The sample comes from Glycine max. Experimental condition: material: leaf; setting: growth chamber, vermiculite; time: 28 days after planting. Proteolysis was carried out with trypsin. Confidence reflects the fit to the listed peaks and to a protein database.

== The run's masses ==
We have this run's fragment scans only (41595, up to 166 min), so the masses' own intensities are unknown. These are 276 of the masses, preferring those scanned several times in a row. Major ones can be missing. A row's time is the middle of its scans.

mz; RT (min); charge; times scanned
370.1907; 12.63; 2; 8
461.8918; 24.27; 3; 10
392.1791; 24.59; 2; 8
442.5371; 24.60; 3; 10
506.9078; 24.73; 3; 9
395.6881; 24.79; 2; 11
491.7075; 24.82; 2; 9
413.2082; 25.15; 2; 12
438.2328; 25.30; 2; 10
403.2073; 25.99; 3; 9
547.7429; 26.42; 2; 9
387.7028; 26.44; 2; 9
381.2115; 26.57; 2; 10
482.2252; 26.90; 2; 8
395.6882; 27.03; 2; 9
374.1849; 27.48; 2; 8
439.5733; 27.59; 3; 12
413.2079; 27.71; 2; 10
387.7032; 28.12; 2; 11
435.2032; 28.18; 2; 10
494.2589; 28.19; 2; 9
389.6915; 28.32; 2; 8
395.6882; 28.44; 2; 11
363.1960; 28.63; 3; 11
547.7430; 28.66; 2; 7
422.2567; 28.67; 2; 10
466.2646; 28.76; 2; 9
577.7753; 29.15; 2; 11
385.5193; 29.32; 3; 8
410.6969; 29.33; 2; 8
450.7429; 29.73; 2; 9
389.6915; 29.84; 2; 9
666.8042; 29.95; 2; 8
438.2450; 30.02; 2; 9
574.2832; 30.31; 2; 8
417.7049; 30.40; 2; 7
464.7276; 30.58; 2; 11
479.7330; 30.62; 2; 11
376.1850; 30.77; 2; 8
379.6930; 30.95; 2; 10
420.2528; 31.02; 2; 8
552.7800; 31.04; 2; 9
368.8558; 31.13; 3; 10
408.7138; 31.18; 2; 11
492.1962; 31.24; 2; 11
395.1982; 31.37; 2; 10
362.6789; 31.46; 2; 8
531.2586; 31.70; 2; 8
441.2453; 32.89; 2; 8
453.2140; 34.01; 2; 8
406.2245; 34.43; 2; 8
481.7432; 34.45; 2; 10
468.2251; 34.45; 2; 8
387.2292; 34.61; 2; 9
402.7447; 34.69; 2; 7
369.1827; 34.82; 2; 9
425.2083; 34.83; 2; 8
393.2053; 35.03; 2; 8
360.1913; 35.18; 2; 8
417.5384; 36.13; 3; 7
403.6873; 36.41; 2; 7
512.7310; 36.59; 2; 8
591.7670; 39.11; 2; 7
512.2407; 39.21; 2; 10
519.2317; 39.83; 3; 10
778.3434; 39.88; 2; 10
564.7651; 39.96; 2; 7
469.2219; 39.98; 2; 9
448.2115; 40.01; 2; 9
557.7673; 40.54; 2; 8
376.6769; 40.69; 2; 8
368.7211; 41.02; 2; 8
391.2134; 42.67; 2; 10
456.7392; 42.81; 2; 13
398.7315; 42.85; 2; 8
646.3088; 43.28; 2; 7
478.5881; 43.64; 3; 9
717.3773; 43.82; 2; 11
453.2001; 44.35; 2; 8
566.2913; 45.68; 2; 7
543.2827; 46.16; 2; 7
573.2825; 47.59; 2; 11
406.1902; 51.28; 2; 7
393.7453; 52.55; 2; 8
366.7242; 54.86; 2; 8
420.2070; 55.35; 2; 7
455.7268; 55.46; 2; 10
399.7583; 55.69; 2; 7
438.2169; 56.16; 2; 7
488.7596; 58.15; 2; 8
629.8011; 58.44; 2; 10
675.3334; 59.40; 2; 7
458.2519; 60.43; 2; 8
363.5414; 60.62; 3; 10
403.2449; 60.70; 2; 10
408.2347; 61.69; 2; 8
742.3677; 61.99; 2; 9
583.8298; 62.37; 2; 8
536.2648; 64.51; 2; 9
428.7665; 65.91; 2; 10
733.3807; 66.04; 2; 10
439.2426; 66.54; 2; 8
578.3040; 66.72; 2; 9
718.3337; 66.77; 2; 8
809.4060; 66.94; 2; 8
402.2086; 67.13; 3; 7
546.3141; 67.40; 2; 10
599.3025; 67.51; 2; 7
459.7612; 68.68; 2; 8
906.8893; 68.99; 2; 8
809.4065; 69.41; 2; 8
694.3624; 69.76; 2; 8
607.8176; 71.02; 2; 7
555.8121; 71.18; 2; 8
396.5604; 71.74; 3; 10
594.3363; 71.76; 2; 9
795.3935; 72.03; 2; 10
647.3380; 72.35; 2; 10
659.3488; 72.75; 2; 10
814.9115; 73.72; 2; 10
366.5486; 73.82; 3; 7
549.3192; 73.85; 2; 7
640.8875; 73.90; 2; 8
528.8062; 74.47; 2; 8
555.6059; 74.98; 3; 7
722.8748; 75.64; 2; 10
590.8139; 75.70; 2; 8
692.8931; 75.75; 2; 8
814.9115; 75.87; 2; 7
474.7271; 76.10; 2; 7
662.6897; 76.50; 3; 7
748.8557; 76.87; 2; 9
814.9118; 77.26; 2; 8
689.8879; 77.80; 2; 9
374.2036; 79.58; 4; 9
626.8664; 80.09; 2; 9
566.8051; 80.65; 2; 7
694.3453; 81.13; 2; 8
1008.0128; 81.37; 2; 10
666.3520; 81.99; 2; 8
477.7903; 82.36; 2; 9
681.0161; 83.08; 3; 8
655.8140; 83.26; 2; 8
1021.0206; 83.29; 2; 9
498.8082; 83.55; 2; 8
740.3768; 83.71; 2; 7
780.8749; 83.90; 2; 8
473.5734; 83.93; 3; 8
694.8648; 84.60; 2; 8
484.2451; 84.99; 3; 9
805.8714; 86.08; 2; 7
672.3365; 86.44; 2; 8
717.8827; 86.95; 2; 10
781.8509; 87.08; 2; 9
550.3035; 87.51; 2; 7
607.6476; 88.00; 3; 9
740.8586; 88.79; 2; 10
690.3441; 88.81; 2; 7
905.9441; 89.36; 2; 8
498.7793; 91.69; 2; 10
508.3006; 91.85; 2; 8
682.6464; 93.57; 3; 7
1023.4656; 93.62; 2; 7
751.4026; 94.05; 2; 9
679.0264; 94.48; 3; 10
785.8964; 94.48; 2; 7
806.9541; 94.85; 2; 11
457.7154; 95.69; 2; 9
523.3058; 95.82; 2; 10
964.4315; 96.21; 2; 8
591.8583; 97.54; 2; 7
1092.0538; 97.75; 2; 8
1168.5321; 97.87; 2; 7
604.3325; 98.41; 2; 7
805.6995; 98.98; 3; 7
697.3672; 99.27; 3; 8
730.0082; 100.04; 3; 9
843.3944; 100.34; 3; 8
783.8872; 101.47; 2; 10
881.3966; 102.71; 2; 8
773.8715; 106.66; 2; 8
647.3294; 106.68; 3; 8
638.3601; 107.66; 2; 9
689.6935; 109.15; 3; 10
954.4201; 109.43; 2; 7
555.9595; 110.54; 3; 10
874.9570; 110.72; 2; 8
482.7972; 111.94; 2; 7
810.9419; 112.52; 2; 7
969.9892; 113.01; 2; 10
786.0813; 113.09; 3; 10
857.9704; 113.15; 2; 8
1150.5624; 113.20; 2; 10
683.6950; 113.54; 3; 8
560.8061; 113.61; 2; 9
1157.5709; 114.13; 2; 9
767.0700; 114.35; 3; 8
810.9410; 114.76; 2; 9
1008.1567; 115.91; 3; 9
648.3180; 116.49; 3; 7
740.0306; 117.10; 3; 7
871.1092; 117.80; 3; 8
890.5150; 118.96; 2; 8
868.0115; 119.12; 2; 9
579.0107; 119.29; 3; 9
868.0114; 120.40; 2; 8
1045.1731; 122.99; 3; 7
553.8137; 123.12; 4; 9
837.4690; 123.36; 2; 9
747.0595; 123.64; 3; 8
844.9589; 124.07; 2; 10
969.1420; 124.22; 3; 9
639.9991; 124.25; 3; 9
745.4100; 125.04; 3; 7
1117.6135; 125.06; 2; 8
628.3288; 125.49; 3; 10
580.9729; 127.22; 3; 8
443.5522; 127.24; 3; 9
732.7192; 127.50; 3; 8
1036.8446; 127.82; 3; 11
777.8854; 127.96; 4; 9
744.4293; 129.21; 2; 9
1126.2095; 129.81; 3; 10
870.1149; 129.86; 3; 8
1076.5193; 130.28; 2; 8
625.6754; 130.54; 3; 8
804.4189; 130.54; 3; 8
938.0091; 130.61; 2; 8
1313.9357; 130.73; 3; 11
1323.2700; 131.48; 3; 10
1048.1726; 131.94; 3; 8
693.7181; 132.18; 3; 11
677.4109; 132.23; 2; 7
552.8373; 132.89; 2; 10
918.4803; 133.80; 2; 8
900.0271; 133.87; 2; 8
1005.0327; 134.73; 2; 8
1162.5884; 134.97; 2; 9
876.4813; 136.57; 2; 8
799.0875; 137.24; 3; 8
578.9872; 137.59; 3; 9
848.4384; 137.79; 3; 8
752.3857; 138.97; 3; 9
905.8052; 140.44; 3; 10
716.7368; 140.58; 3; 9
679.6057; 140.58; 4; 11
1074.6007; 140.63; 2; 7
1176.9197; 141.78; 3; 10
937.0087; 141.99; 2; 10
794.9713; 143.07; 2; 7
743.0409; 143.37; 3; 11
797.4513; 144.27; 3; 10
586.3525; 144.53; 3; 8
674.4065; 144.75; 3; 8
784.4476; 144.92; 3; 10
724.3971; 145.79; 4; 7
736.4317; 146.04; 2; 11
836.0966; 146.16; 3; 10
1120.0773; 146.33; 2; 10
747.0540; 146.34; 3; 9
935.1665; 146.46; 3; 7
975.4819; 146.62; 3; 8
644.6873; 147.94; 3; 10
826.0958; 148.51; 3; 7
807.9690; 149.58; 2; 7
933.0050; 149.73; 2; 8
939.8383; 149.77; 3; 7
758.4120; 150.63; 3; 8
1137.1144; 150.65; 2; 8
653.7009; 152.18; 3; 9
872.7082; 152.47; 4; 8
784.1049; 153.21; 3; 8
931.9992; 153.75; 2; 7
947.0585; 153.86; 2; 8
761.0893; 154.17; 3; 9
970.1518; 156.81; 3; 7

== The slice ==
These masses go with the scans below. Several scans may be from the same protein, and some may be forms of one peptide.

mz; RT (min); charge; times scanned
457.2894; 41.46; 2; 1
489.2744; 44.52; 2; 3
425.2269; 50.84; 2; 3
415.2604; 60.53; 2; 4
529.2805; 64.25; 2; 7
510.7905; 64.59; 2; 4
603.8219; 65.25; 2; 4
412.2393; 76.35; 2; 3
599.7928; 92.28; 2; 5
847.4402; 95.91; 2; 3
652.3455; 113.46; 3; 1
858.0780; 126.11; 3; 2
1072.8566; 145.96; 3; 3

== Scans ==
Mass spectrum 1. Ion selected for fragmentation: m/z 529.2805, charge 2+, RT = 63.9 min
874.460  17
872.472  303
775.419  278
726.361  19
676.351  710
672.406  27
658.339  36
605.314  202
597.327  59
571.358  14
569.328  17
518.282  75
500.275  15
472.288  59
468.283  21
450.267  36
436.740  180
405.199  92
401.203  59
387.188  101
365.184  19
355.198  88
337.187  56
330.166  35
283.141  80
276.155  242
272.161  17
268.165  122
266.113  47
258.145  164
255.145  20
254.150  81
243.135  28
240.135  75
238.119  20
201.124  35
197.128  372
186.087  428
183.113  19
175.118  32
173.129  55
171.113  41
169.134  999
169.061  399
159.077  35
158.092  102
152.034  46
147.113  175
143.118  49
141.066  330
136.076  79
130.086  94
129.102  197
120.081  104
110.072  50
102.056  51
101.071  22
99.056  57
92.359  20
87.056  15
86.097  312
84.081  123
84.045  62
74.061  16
What each peak is: {"int. PV-CO": 169.134, "y6": 676.351, "b2": 186.087, "b2-NH3": 169.061, "int. PV": 197.128, "int. AS-H2O": 141.066, "L/I immonium": 86.097, "y8": 872.472, "y7": 775.419, "y2": 276.155, "y5": 605.314, "y1-H2O": 129.102, "y8 2+": 436.740, "y1": 147.113, "y2-H2O": 258.145, "K-NH3 immonium": 84.081, "int. PVA": 268.165, "a2": 158.092, "y3-H2O": 387.188, "y1-NH3": 130.086, "y3": 405.199, "int. PVAS": 355.198, "int. ASL-H2O": 254.150, "b3": 283.141, "y4": 518.282, "E-H2O immonium": 84.045, "int. ASLE": 401.203, "int. PVASLE": 597.327, "int. SL-CO": 173.129, "E immonium": 102.056, "int. VA-CO": 143.118, "b3-NH3": 266.113, "int. VA": 171.113, "y6-H2O": 658.339, "y6-NH3 2+": 330.166, "int. SL": 201.124, "int. AS": 159.077, "int. LE": 243.135, "int. PVASL": 468.283, "a3": 255.145, "b4-NH3": 365.184, "int. SL-H2O": 183.113, "int. ASL": 272.161, "N immonium": 87.056, "y4-H2O": 500.275}
Match: ANPVASLEEK
Posterior probability: 0.99
From: RuBisCO-associated protein (P39657)

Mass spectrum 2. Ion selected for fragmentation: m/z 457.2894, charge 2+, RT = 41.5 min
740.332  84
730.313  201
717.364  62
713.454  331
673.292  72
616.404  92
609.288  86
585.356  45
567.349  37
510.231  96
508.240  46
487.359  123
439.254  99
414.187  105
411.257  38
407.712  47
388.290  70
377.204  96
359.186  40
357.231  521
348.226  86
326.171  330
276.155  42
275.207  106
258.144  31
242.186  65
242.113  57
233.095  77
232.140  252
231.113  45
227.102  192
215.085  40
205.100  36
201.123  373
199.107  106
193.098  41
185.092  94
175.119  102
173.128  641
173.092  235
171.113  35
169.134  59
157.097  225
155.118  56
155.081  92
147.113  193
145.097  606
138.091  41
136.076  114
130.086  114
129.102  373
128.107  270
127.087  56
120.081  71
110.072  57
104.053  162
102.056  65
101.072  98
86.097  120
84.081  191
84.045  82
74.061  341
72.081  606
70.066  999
What each peak is: {"P immonium": 70.066, "a2": 173.128, "V immonium": 72.081, "y6 2+": 357.231, "y1-H2O": 129.102, "b2": 201.123, "T immonium": 74.061, "y6": 713.454, "int. PEV": 326.171, "y1": 147.113, "int. PE": 227.102, "K-NH3 immonium": 84.081, "y4": 487.359, "L/I immonium": 86.097, "y1-NH3": 130.086, "y2": 275.207, "int. TP": 199.107, "int. PEVI": 439.254, "y5": 616.404, "y6-H2O 2+": 348.226, "E-H2O immonium": 84.045, "y3": 388.290, "int. IK": 242.186, "E immonium": 102.056, "int. PEVIK": 567.349, "int. TP-CO": 171.113}
Match: VTPEVIKK
Posterior probability: 0.99
From: RuBisCO-associated protein (P39657)
Looks chimeric with: SPGYYDGR (2+), giving y1 175.119, b2 185.092, y2 232.140, b3 242.113, y4 510.231, y5 673.292, y6 730.313

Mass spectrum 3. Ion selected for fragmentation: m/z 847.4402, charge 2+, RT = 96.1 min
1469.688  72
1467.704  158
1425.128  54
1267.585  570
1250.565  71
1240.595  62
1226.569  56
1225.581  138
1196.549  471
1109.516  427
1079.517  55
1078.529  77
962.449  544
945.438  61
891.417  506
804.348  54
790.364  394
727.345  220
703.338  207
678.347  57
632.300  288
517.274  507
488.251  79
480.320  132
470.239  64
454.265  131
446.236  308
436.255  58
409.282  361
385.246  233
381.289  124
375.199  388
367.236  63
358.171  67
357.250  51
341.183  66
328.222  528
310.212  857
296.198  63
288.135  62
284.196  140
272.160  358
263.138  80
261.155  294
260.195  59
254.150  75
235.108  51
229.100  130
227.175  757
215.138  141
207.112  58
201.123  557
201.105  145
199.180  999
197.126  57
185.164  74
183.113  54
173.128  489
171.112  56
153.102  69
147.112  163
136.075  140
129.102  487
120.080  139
What each peak is: {"a2": 199.180, "b3-H2O": 310.212, "b2": 227.175, "y13": 1267.585, "int. TV": 201.123, "y10": 962.449, "b3": 328.222, "y5": 517.274, "y9": 891.417, "int. TV-CO": 173.128, "y1-H2O": 129.102, "y12": 1196.549, "y11": 1109.516, "y8": 790.364, "y3": 375.199, "b4-H2O": 409.282, "int. TVA": 272.160, "y4": 446.236, "y2": 261.155, "y6": 632.300, "int. ITVA": 385.246, "y7": 703.338, "y1": 147.112, "y15": 1467.704, "int. IT": 215.138, "F immonium": 120.080, "b5-H2O": 480.320, "int. TVA-H2O": 254.150, "y13-NH3": 1250.565, "y3-NH3": 358.171, "y10-NH3": 945.438, "int. SF-CO": 207.112, "int. VA": 171.112, "int. TV-H2O": 183.113, "int. SF": 235.108}
Match: LITVASFATSADAANNK
Posterior probability: 0.99
From: RuBisCO-associated protein (P39657)

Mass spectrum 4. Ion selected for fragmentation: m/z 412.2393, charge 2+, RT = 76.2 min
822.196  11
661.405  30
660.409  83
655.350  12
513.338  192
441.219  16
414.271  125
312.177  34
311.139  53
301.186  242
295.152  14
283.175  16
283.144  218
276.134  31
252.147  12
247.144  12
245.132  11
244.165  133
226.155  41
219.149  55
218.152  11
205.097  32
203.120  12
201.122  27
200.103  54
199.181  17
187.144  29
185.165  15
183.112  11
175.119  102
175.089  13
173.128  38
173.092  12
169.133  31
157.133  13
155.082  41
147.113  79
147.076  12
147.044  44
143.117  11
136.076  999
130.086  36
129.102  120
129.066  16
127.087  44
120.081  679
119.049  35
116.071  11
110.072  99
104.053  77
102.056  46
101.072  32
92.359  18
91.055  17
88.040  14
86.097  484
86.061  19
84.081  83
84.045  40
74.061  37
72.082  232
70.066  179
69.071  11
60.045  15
What each peak is: {"Y immonium": 136.076, "F immonium": 120.081, "L/I immonium": 86.097, "y3": 301.186, "V immonium": 72.082, "a2": 283.144, "y5": 513.338, "P immonium": 70.066, "y2": 244.165, "y4": 414.271, "y1-H2O": 129.102, "y6": 660.409, "K-NH3 immonium": 84.081, "y1": 147.113, "int. FV-CO": 219.149, "b2": 311.139, "int. GP-CO": 127.087, "y2-H2O": 226.155, "int. GP": 155.082, "y1-NH3": 130.086, "y3-H2O": 283.175, "int. FV": 247.144}
Match: YFVLGPK
Posterior probability: 0.99
From: Strictosidine synthase conserved region domain-containing protein (LOC100778397, I1MMY1)

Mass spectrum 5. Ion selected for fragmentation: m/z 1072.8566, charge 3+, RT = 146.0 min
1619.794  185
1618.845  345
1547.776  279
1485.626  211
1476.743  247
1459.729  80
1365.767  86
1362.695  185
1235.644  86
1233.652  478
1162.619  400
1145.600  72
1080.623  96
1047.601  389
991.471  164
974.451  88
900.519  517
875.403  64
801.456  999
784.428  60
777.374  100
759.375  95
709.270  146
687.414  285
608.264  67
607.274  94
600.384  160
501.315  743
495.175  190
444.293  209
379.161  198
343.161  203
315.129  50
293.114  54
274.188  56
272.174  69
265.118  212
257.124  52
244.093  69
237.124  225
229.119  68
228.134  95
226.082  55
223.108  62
What each peak is: {"y8": 801.456, "y5": 501.315, "y9": 900.519, "y12": 1233.652, "y11": 1162.619, "y10": 1047.601, "y16": 1618.845, "y7": 687.414, "y15": 1547.776, "y14": 1476.743, "a2": 237.124, "b2": 265.118, "b13": 1485.626, "y4": 444.293, "int. NLD": 343.161, "b3": 379.161, "int. SYED": 495.175, "y13": 1362.695, "b9": 991.471, "y6": 600.384, "b7": 777.374, "b7-H2O": 759.375, "int. NL": 228.134, "b5": 607.274, "b9-NH3": 974.451, "y14-NH3": 1459.729, "y11-NH3": 1145.600, "int. NE": 244.093, "int. LD": 229.119, "y8-NH3": 784.428, "y2": 274.188, "int. NE-H2O": 226.082, "int. YE": 293.114, "int. AAN": 257.124, "int. ANE": 315.129}
Match: TYNLDGIDVSYEDIAANEADFVNSVGGLVR
Posterior probability: 0.90
From: RuBisCO-associated protein (P39657)

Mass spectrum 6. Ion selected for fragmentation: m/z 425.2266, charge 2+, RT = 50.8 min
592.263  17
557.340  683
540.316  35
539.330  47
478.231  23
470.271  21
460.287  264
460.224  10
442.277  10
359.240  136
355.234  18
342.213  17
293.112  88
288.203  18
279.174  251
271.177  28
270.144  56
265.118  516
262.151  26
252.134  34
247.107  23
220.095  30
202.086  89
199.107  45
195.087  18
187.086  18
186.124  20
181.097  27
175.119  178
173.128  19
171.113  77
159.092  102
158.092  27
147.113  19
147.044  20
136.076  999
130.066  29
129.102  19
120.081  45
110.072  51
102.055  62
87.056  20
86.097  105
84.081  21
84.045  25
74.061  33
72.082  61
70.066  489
What each peak is: {"Y immonium": 136.076, "y5": 557.340, "a2": 265.118, "P immonium": 70.066, "y4": 460.287, "y5 2+": 279.174, "y1": 175.119, "y3": 359.240, "L/I immonium": 86.097, "b2": 293.112, "int. PT-CO": 171.113, "E immonium": 102.055, "int. PTA": 270.144, "y5-H2O": 539.330, "int. PT": 199.107, "y5-NH3": 540.316, "int. PTA-H2O": 252.134, "T immonium": 74.061, "y2-NH3": 271.177, "int. PT-H2O": 181.097, "y1-NH3": 158.092, "E-H2O immonium": 84.045, "y2": 288.203, "y3-NH3": 342.213, "y4-H2O": 442.277}
Match: YEPTALR
Posterior probability: 0.99
From: RuBisCO-associated protein (P39657)

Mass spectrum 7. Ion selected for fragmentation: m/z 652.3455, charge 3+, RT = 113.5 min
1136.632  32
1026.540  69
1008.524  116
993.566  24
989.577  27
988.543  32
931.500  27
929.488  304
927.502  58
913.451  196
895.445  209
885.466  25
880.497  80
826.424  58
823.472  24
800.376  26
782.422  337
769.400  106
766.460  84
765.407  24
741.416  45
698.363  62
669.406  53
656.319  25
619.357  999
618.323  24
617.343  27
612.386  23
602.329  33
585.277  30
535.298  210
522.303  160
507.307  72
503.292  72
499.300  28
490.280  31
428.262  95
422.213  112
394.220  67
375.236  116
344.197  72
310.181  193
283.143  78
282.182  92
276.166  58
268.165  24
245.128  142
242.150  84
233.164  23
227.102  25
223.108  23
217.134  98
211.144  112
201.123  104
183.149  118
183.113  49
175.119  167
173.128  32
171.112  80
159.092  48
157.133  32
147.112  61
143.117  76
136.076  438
What each peak is: {"y5": 619.357, "Y immonium": 136.076, "y6": 782.422, "y7": 929.488, "b5": 535.298, "b9-H2O": 895.445, "b9": 913.451, "y5 2+": 310.181, "y1": 175.119, "y4": 522.303, "int. PF": 245.128, "b10-H2O": 1008.524, "y3": 375.236, "b4": 422.213, "b7": 769.400, "int. SI": 201.123, "int. PF-CO": 217.134, "b2": 171.112, "a2": 143.117, "a5": 507.307, "int. PFV": 344.197, "b10": 1026.540, "a4": 394.220, "b6": 698.363, "y2": 276.166, "b8": 826.424, "int. SI-H2O": 183.113, "y5-NH3": 602.329, "int. SI-CO": 173.128}
Match: IGNHIYAGSIFYPFVTR
Posterior probability: 0.99
From: Strictosidine synthase conserved region domain-containing protein (LOC100778397, I1MMY1)

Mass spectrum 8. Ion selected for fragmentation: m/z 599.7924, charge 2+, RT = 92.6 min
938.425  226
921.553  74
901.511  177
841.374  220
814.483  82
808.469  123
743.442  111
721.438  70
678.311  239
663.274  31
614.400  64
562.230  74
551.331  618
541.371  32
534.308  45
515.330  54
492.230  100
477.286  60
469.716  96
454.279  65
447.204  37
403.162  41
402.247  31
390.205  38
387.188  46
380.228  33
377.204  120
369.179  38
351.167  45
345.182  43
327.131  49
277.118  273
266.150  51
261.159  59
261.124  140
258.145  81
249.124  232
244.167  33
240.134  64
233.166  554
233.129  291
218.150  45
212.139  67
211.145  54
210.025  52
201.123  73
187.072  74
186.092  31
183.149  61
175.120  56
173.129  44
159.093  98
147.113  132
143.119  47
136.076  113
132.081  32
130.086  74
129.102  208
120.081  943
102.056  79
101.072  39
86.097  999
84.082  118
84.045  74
What each peak is: {"L/I immonium": 86.097, "F immonium": 120.081, "a2": 233.166, "int. PY-CO": 233.129, "y5": 678.311, "y7": 938.425, "y6": 841.374, "y1-H2O": 129.102, "int. PY": 261.124, "y1": 147.113, "y3": 377.204, "K-NH3 immonium": 84.082, "Y immonium": 136.076, "y4": 492.230, "W immonium": 159.093, "y7 2+": 469.716, "y2-H2O": 258.145, "E immonium": 102.056, "int. PYWD": 562.230, "y1-NH3": 130.086, "E-H2O immonium": 84.045, "int. IP-CO": 183.149, "b2": 261.159, "int. IP": 211.145, "int. WDT": 403.162, "int. PYW": 447.204, "int. PYWDT": 663.274}
Match: FIPYWDTEK
Posterior probability: 0.99
From: RuBisCO-associated protein (P39657)

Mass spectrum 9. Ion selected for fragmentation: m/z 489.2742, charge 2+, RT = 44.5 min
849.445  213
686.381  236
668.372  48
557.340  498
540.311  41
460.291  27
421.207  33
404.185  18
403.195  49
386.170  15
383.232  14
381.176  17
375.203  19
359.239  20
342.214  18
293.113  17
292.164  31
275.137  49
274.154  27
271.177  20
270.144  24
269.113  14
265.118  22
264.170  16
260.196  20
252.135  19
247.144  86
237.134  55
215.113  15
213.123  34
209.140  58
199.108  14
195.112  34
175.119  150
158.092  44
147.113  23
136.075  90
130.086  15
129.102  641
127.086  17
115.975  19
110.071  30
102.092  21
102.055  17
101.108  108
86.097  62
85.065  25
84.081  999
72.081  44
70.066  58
Relative to scan 6, the neutral mass is about 128.10 Da heavier. The peaks in common include that scan's y1, y3, y4 and y5. Moved by the same mass: scan 6's b2 to 421.207 (b3 here).
What each peak is: {"K-NH3 immonium": 84.081, "y5": 557.340, "y6": 686.381, "y7": 849.445, "y1": 175.119, "a1": 101.108, "Y immonium": 136.075, "L/I immonium": 86.097, "P immonium": 70.066, "b3-H2O": 403.195, "b2-NH3": 275.137, "y6-H2O": 668.372, "y1-NH3": 158.092, "y5-NH3": 540.311, "b3": 421.207, "b2": 292.164, "y4": 460.291, "b2-H2O": 274.154, "int. PTA": 270.144, "int. YE-CO": 265.118, "y2-NH3": 271.177, "y3": 359.239, "int. PTA-H2O": 252.135, "y3-NH3": 342.214, "b3-NH3": 404.185, "E immonium": 102.055, "int. YE": 293.113, "a2": 264.170, "int. PT": 199.108}
Match: KYEPTALR
Posterior probability: 0.99
From: RuBisCO-associated protein (P39657)

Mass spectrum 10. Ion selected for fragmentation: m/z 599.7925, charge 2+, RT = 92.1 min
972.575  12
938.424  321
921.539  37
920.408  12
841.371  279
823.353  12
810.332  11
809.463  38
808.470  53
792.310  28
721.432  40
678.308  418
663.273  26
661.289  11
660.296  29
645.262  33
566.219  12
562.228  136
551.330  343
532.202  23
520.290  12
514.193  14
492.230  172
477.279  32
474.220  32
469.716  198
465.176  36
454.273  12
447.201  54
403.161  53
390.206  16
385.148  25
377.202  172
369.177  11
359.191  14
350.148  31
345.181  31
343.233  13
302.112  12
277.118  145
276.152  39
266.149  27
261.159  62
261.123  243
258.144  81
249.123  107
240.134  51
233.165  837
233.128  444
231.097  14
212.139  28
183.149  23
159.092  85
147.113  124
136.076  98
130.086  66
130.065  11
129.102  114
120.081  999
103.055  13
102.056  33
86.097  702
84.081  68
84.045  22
Same precursor as scan 8 and at about the same time. Recurring here: scan 8's b2, y1, y3, y4, y5, y6, y7 and y7 2+.
What each peak is: {"F immonium": 120.081, "a2": 233.165, "L/I immonium": 86.097, "int. PY-CO": 233.128, "y5": 678.308, "y7": 938.424, "y6": 841.371, "int. PY": 261.123, "y7 2+": 469.716, "y3": 377.202, "y4": 492.230, "int. PYWD": 562.228, "y1": 147.113, "y1-H2O": 129.102, "Y immonium": 136.076, "W immonium": 159.092, "y2-H2O": 258.144, "K-NH3 immonium": 84.081, "y1-NH3": 130.086, "b2": 261.159, "int. PYW": 447.201, "int. WDT": 403.161, "y2": 276.152, "int. YWD": 465.176, "E immonium": 102.056, "y4-H2O": 474.220, "int. YW": 350.148, "y5-H2O": 660.296, "int. PYWDT": 663.273, "int. WDT-H2O": 385.148, "int. WDTE": 532.202, "E-H2O immonium": 84.045, "y3-H2O": 359.191, "int. TE": 231.097, "y7-H2O": 920.408, "int. WD": 302.112, "y6-H2O": 823.353}
Match: FIPYWDTEK
Posterior probability: 0.99
From: RuBisCO-associated protein (P39657)

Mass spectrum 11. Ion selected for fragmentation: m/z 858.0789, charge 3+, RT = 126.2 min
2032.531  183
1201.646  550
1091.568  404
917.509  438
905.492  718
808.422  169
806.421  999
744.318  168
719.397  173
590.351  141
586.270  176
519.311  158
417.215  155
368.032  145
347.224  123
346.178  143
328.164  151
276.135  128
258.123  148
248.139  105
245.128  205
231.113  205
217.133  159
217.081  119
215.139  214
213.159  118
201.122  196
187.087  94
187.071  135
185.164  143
What each peak is: {"y8": 806.421, "y9": 905.492, "y10": 1091.568, "int. TI": 215.139, "int. FP": 245.128, "y4-NH3 2+": 201.122, "y7": 719.397, "int. FP-CO": 217.133, "y5": 519.311, "int. PFT-H2O": 328.164, "b2-H2O": 258.123, "int. PFT": 346.178, "y6": 590.351, "b2": 276.135, "y3": 347.224, "int. SE": 217.081, "a2": 248.139}
Match: QFPFTIGSDSNSEAWVSEATASLK
Posterior probability: 0.90
From: RuBisCO-associated protein (P39657)

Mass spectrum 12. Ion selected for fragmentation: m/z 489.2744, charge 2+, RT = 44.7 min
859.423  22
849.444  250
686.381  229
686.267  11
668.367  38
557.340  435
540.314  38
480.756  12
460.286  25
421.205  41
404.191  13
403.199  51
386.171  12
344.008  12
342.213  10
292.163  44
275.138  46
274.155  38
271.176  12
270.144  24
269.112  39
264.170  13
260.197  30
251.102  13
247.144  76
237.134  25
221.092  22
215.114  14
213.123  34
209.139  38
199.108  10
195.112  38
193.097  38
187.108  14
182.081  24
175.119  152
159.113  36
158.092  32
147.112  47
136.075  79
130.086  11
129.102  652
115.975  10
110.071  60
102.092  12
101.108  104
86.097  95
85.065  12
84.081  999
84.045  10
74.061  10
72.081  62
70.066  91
Same precursor as scan 9 and at about the same time. Recurring here: scan 9's b2, b3, y1, y4, y5, y6 and y7.
What each peak is: {"K-NH3 immonium": 84.081, "y5": 557.340, "y7": 849.444, "y6": 686.381, "y1": 175.119, "a1": 101.108, "L/I immonium": 86.097, "P immonium": 70.066, "Y immonium": 136.075, "b3-H2O": 403.199, "b2-NH3": 275.138, "b2": 292.163, "b3": 421.205, "y5-NH3": 540.314, "y6-H2O": 668.367, "b2-H2O": 274.155, "y1-NH3": 158.092, "y4": 460.286, "int. PTA": 270.144, "a2": 264.170, "precursor-NH3 2+": 480.756, "y2-NH3": 271.176, "E-H2O immonium": 84.045, "T immonium": 74.061, "y3-NH3": 342.213, "int. PT": 199.108}
Match: KYEPTALR
Posterior probability: 0.99
From: RuBisCO-associated protein (P39657)

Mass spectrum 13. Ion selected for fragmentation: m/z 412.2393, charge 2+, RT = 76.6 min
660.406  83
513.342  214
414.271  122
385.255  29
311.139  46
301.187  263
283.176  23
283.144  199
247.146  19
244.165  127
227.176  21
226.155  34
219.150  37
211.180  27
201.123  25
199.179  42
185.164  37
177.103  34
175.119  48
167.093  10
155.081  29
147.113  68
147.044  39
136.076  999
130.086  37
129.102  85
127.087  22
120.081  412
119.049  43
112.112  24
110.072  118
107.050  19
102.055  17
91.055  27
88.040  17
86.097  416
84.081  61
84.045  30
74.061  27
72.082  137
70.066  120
Same precursor as scan 4 and at about the same time. The peaks in common include scan 4's b2, y1, y2, y3, y4, y5 and y6.
What each peak is: {"Y immonium": 136.076, "L/I immonium": 86.097, "F immonium": 120.081, "y3": 301.187, "y5": 513.342, "a2": 283.144, "V immonium": 72.082, "y2": 244.165, "y4": 414.271, "P immonium": 70.066, "y1-H2O": 129.102, "y6": 660.406, "y1": 147.113, "K-NH3 immonium": 84.081, "b2": 311.139, "y1-NH3": 130.086, "int. FV-CO": 219.150, "y2-H2O": 226.155, "int. GP": 155.081, "y3-H2O": 283.176, "int. GP-CO": 127.087, "int. FV": 247.146}
Match: YFVLGPK
Posterior probability: 0.99
From: Strictosidine synthase conserved region domain-containing protein (LOC100778397, I1MMY1)

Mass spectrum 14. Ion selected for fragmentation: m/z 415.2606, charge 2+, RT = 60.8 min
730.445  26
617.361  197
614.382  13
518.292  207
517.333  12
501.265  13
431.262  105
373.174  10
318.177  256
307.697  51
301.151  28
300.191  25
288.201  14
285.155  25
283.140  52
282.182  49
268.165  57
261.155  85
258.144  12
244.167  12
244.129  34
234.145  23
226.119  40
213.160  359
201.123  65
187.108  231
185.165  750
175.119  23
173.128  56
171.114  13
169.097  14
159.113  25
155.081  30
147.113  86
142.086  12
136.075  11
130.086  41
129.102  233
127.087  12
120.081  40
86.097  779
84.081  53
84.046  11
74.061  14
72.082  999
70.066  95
What each peak is: {"V immonium": 72.082, "L/I immonium": 86.097, "a2": 185.165, "b2": 213.160, "y3": 318.177, "y1-H2O": 129.102, "int. VS": 187.108, "y5": 518.292, "y6": 617.361, "y4": 431.262, "y1": 147.113, "y2": 261.155, "int. SI": 201.123, "int. SI-CO": 173.128, "K-NH3 immonium": 84.081, "int. LVS-H2O": 282.182, "y1-NH3": 130.086, "y2-NH3": 244.129, "y3-NH3": 301.151, "y7": 730.445, "int. VS-CO": 159.113, "int. IGN": 285.155, "int. LVS": 300.191, "int. VS-H2O": 169.097, "int. IG": 171.114, "y5-NH3": 501.265, "int. SIG": 258.144}
Match: VLVSIGNK
Posterior probability: 0.99
From: RuBisCO-associated protein (P39657)

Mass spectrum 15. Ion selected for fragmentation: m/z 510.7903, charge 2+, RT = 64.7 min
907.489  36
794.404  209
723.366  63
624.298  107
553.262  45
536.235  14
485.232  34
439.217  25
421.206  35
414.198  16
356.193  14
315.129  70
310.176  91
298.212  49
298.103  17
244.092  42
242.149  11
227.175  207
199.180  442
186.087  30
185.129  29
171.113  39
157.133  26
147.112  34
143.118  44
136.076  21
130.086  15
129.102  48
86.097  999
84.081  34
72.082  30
What each peak is: {"L/I immonium": 86.097, "a2": 199.180, "y7": 794.404, "b2": 227.175, "y5": 624.298, "y2": 310.176, "int. ANE": 315.129, "y6": 723.366, "b3": 298.212, "y1-H2O": 129.102, "y4": 553.262, "int. AV-CO": 143.118, "int. NE": 244.092, "int. AV": 171.113, "y8": 907.489, "y3-H2O": 421.206, "K-NH3 immonium": 84.081, "y1": 147.112, "int. AN": 186.087, "V immonium": 72.082, "int. LA": 185.129, "int. LA-CO": 157.133, "y3": 439.217, "Y immonium": 136.076, "int. VANE": 414.198, "y1-NH3": 130.086, "int. AVAN": 356.193, "y4-NH3": 536.235, "int. AVA": 242.149}
Match: ILAVANEYK
Posterior probability: 0.99
From: RuBisCO-associated protein (P39657)

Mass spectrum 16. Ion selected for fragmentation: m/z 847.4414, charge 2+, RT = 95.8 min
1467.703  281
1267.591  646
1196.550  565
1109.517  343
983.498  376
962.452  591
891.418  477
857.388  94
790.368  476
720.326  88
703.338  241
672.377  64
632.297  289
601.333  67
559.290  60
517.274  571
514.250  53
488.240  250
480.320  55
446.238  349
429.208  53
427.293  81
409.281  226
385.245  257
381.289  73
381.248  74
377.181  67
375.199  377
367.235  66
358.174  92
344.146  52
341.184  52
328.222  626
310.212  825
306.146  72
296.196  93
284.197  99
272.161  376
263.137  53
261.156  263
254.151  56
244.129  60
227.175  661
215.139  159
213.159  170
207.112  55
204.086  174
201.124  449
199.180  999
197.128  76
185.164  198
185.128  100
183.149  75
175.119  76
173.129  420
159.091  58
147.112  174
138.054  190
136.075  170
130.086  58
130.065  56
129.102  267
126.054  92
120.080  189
Same precursor as scan 3 and at about the same time. Recurring here: that scan's y7, y8, y9, y10, y11, y12, y13 and y15.
What each peak is: {"a2": 199.180, "b3-H2O": 310.212, "b2": 227.175, "y13": 1267.591, "b3": 328.222, "y10": 962.452, "y5": 517.274, "y12": 1196.550, "y9": 891.418, "y8": 790.368, "int. TV": 201.124, "int. TV-CO": 173.129, "y3": 375.199, "int. TVA": 272.161, "y4": 446.238, "y11": 1109.517, "y6": 632.297, "y15": 1467.703, "y1-H2O": 129.102, "y2": 261.156, "int. ITVA": 385.245, "y7": 703.338, "b4-H2O": 409.281, "F immonium": 120.080, "y1": 147.112, "int. IT": 215.139, "y3-NH3": 358.174, "b4": 427.293, "int. IT-H2O": 197.128, "int. ASF": 306.146, "int. ASFA": 377.181, "y2-NH3": 244.129, "y1-NH3": 130.086, "int. TVA-H2O": 254.151, "b5-H2O": 480.320, "y4-NH3": 429.208}
Match: LITVASFATSADAANNK
Posterior probability: 0.99
From: RuBisCO-associated protein (P39657)

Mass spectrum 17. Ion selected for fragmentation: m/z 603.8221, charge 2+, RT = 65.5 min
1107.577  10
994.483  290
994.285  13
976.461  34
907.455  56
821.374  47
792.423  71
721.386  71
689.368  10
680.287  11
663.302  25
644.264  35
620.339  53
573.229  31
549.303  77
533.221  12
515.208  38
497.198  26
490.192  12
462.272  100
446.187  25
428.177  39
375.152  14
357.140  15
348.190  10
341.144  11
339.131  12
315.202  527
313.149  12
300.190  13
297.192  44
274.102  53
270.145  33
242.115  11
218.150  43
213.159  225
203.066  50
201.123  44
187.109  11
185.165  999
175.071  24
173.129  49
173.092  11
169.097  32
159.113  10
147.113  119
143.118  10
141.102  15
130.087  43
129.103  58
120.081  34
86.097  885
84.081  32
What each peak is: {"a2": 185.165, "L/I immonium": 86.097, "y3": 315.202, "y10": 994.483, "b2": 213.159, "y1": 147.113, "y4": 462.272, "y5": 549.303, "y7": 721.386, "y8": 792.423, "y1-H2O": 129.103, "y9": 907.455, "y6": 620.339, "int. SDA": 274.102, "int. SD": 203.066, "y3-H2O": 297.192, "y2-NH3": 201.123, "y2": 218.150, "y1-NH3": 130.087, "F immonium": 120.081, "int. PA": 169.097, "K-NH3 immonium": 84.081, "int. SD-CO": 175.071, "int. PA-CO": 141.102, "int. SDAT": 375.152, "b3": 300.190, "int. AT": 173.092, "y11": 1107.577}
Match: VISDATASFPAK
Posterior probability: 0.99
From: RuBisCO-associated protein (P39657)

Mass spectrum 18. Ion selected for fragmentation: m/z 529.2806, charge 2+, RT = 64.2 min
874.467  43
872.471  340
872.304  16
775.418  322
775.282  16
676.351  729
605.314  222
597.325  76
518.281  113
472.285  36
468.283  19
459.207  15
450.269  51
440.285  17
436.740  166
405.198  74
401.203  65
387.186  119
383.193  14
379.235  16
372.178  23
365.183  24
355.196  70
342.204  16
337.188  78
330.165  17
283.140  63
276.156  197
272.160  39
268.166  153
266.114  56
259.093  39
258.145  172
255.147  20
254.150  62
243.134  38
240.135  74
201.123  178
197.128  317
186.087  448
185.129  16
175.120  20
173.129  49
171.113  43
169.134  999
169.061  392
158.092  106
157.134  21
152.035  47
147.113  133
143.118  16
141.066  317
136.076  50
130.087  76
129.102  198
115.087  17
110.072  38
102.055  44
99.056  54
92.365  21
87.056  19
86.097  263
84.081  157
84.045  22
Same precursor as scan 1 and at about the same time. Recurring here: that scan's y2, y3, y4, y5, y6, y7, y8 and y8 2+.
What each peak is: {"int. PV-CO": 169.134, "y6": 676.351, "b2": 186.087, "b2-NH3": 169.061, "y8": 872.471, "y7": 775.418, "int. PV": 197.128, "L/I immonium": 86.097, "y5": 605.314, "y1-H2O": 129.102, "y2": 276.156, "int. SL": 201.123, "y2-H2O": 258.145, "y8 2+": 436.740, "K-NH3 immonium": 84.081, "int. PVA": 268.166, "y1": 147.113, "y3-H2O": 387.186, "y4": 518.281, "a2": 158.092, "int. PVASLE": 597.325, "y1-NH3": 130.087, "y3": 405.198, "int. PVAS": 355.196, "int. ASLE": 401.203, "b3": 283.140, "int. ASL-H2O": 254.150, "b3-NH3": 266.114, "int. SL-CO": 173.129, "E immonium": 102.055, "int. VA": 171.113, "int. ASL": 272.160, "int. EE": 259.093, "int. LE": 243.134, "b4-NH3": 365.183, "int. LEE": 372.178, "E-H2O immonium": 84.045, "a3": 255.147, "N immonium": 87.056, "int. PVASL": 468.283, "y6-NH3 2+": 330.165, "int. VA-CO": 143.118, "int. SLEE": 459.207}
Match: ANPVASLEEK
Posterior probability: 0.99
From: RuBisCO-associated protein (P39657)

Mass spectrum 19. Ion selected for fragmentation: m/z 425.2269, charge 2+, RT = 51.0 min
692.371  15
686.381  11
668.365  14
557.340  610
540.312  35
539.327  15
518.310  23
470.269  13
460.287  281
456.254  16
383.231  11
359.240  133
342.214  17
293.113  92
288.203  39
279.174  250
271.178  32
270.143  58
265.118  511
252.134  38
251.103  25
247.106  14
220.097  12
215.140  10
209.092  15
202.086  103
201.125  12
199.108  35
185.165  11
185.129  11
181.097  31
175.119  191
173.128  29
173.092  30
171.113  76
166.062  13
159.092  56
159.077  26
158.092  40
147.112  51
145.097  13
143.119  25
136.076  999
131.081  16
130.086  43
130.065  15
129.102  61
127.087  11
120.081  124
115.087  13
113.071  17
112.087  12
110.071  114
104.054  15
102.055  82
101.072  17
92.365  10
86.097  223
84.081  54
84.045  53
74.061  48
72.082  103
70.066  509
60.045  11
Same precursor as scan 6 and at about the same time. The peaks in common include that scan's b2, y1, y2, y3, y4, y5 and y5 2+.
What each peak is: {"Y immonium": 136.076, "y5": 557.340, "a2": 265.118, "P immonium": 70.066, "y4": 460.287, "y5 2+": 279.174, "L/I immonium": 86.097, "y1": 175.119, "y3": 359.240, "b2": 293.113, "E immonium": 102.055, "int. PT-CO": 171.113, "int. PTA": 270.143, "E-H2O immonium": 84.045, "T immonium": 74.061, "y1-NH3": 158.092, "y2": 288.203, "int. PTA-H2O": 252.134, "y5-NH3": 540.312, "int. PT": 199.108, "y2-NH3": 271.178, "int. PT-H2O": 181.097, "int. TA": 173.092, "y3-NH3": 342.214, "y5-H2O": 539.327, "y6-H2O": 668.365, "int. TA-CO": 145.097, "R-NH3 immonium": 112.087, "int. AL": 185.129, "int. PTAL": 383.231, "y6": 686.381}
Match: YEPTALR
Posterior probability: 0.99
From: RuBisCO-associated protein (P39657)

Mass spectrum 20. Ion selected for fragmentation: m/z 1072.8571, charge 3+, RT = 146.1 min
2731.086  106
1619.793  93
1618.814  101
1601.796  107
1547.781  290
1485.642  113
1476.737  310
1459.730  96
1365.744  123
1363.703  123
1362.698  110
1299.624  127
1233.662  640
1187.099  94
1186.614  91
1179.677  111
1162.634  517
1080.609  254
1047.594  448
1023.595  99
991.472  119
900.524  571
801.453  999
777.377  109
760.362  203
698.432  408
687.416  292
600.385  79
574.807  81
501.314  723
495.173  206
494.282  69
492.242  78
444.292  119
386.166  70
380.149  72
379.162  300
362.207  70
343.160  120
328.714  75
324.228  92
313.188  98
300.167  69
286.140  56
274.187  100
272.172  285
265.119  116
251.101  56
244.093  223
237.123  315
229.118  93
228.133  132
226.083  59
Same precursor as scan 5 and at about the same time. Recurring here: scan 5's y9, y10, y11, y12, y13, y14, y15 and y16.
What each peak is: {"y8": 801.453, "y5": 501.314, "y12": 1233.662, "y9": 900.524, "y11": 1162.634, "y10": 1047.594, "a2": 237.123, "y14": 1476.737, "b3": 379.162, "y7": 687.416, "y15": 1547.781, "int. NE": 244.093, "int. SYED": 495.173, "b7-NH3": 760.362, "int. NL": 228.133, "y13 isotope": 1363.703, "int. NLD": 343.160, "y4": 444.292, "b9": 991.472, "b2": 265.119, "b13": 1485.642, "y13": 1362.698, "b7": 777.377, "y16-NH3": 1601.796, "y16": 1618.814, "y2": 274.187, "y14-NH3": 1459.730, "int. LD": 229.118, "y6": 600.385, "b4": 492.242, "int. AANE": 386.166, "int. NE-H2O": 226.083, "int. LDG": 286.140, "int. SY": 251.101}
Match: TYNLDGIDVSYEDIAANEADFVNSVGGLVR
Posterior probability: 0.90
From: RuBisCO-associated protein (P39657)

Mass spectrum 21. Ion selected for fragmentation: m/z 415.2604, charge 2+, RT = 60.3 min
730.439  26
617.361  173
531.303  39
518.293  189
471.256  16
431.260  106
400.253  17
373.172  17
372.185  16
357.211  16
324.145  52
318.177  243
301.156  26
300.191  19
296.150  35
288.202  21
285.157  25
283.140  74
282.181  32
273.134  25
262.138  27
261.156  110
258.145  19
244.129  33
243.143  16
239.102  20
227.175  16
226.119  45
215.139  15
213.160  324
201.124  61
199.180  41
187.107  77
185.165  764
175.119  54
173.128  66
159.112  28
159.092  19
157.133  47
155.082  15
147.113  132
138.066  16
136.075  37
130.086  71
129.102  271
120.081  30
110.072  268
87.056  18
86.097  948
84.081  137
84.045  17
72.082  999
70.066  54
Same precursor as scan 14 and at about the same time. Shared peaks include that scan's b2, y1, y2, y3, y4, y5, y6 and y7.
What each peak is: {"V immonium": 72.082, "L/I immonium": 86.097, "a2": 185.165, "b2": 213.160, "y1-H2O": 129.102, "y3": 318.177, "y5": 518.293, "y6": 617.361, "K-NH3 immonium": 84.081, "y1": 147.113, "y2": 261.156, "y4": 431.260, "int. VS": 187.107, "y1-NH3": 130.086, "int. SI-CO": 173.128, "int. SI": 201.124, "y2-NH3": 244.129, "int. LVS-H2O": 282.181, "int. VS-CO": 159.112, "y7": 730.439, "int. IGN": 285.157, "int. SIG": 258.145, "int. LVS": 300.191, "N immonium": 87.056, "y2-H2O": 243.143, "y7-NH3 2+": 357.211, "int. SIGN": 372.185}
Match: VLVSIGNK
Posterior probability: 0.99
From: RuBisCO-associated protein (P39657)

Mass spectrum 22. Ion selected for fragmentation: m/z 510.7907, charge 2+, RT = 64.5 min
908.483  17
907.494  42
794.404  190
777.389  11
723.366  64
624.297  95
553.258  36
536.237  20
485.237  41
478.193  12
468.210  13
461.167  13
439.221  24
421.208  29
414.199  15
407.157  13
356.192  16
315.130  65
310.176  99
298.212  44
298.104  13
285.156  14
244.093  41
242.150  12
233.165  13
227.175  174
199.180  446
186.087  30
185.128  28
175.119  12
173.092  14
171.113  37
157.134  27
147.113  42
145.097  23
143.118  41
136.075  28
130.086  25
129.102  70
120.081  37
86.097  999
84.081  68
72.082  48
Same precursor as scan 15 and at about the same time. The peaks in common include that scan's y1, y2, y3, y4, y5, y6, y7 and y8.
What each peak is: {"L/I immonium": 86.097, "a2": 199.180, "y7": 794.404, "b2": 227.175, "y2": 310.176, "y5": 624.297, "y1-H2O": 129.102, "K-NH3 immonium": 84.081, "int. ANE": 315.130, "y6": 723.366, "V immonium": 72.082, "b3": 298.212, "y1": 147.113, "y8": 907.494, "int. NE": 244.093, "int. AV-CO": 143.118, "int. AV": 171.113, "y4": 553.258, "int. AN": 186.087, "y3-H2O": 421.208, "Y immonium": 136.075, "int. LA": 185.128, "int. LA-CO": 157.134, "y1-NH3": 130.086, "y3": 439.221, "y4-NH3": 536.237, "int. AVAN": 356.192, "int. VANE": 414.199, "int. VAN": 285.156, "int. NEY": 407.157, "int. AVA": 242.150, "int. ANEY": 478.193}
Match: ILAVANEYK
Posterior probability: 0.99
From: RuBisCO-associated protein (P39657)

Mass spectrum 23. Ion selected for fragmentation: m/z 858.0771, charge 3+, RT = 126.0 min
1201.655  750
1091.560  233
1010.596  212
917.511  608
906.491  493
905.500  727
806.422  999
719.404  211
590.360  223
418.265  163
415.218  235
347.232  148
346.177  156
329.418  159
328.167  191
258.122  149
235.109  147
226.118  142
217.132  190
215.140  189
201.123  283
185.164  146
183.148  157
Same precursor as scan 11 and at about the same time. The peaks in common include that scan's y3, y6, y7, y8, y9 and y10.
What each peak is: {"y8": 806.422, "y9": 905.500, "y4-NH3 2+": 201.123, "y10": 1091.560, "y6": 590.360, "y7": 719.404, "int. PFT-H2O": 328.167, "int. TI": 215.140, "y4": 418.265, "int. PFT": 346.177, "b2-H2O": 258.122, "y3": 347.232}
Match: QFPFTIGSDSNSEAWVSEATASLK
Posterior probability: 0.90
From: RuBisCO-associated protein (P39657)

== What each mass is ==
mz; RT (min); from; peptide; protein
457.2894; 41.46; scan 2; VTPEVIKK; RuBisCO-associated protein (P39657)
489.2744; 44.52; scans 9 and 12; KYEPTALR; RuBisCO-associated protein (P39657)
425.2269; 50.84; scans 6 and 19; YEPTALR; RuBisCO-associated protein (P39657)
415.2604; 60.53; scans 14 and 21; VLVSIGNK; RuBisCO-associated protein (P39657)
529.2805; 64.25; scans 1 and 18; ANPVASLEEK; RuBisCO-associated protein (P39657)
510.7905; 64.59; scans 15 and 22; ILAVANEYK; RuBisCO-associated protein (P39657)
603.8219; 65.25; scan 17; VISDATASFPAK; RuBisCO-associated protein (P39657)
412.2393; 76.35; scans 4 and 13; YFVLGPK; Strictosidine synthase conserved region domain-containing protein (I1MMY1)
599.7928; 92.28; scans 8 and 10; FIPYWDTEK; RuBisCO-associated protein (P39657)
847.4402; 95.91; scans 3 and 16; LITVASFATSADAANNK; RuBisCO-associated protein (P39657)
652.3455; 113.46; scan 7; IGNHIYAGSIFYPFVTR; Strictosidine synthase conserved region domain-containing protein (I1MMY1)
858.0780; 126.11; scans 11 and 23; QFPFTIGSDSNSEAWVSEATASLK; RuBisCO-associated protein (P39657)
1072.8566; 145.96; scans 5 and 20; TYNLDGIDVSYEDIAANEADFVNSVGGLVR; RuBisCO-associated protein (P39657)

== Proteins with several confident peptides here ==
- Scans 1, 2, 3, 5, 6, 8, 9, 10, 11, 12, 14, 15, 16, 17, 18, 19, 20, 21, 22 and 23: 11 peptides of RuBisCO-associated protein (P39657). These scans cover residues 49-65, 69-76, 79-86, 89-112, 117-146, 153-169, 198-216 and 260-271 of its 283 residues.
- Scans 4, 7 and 13: 2 peptides of Strictosidine synthase conserved region domain-containing protein (LOC100778397, I1MMY1). These scans cover residues 250-256 and 350-366 of its 378 residues.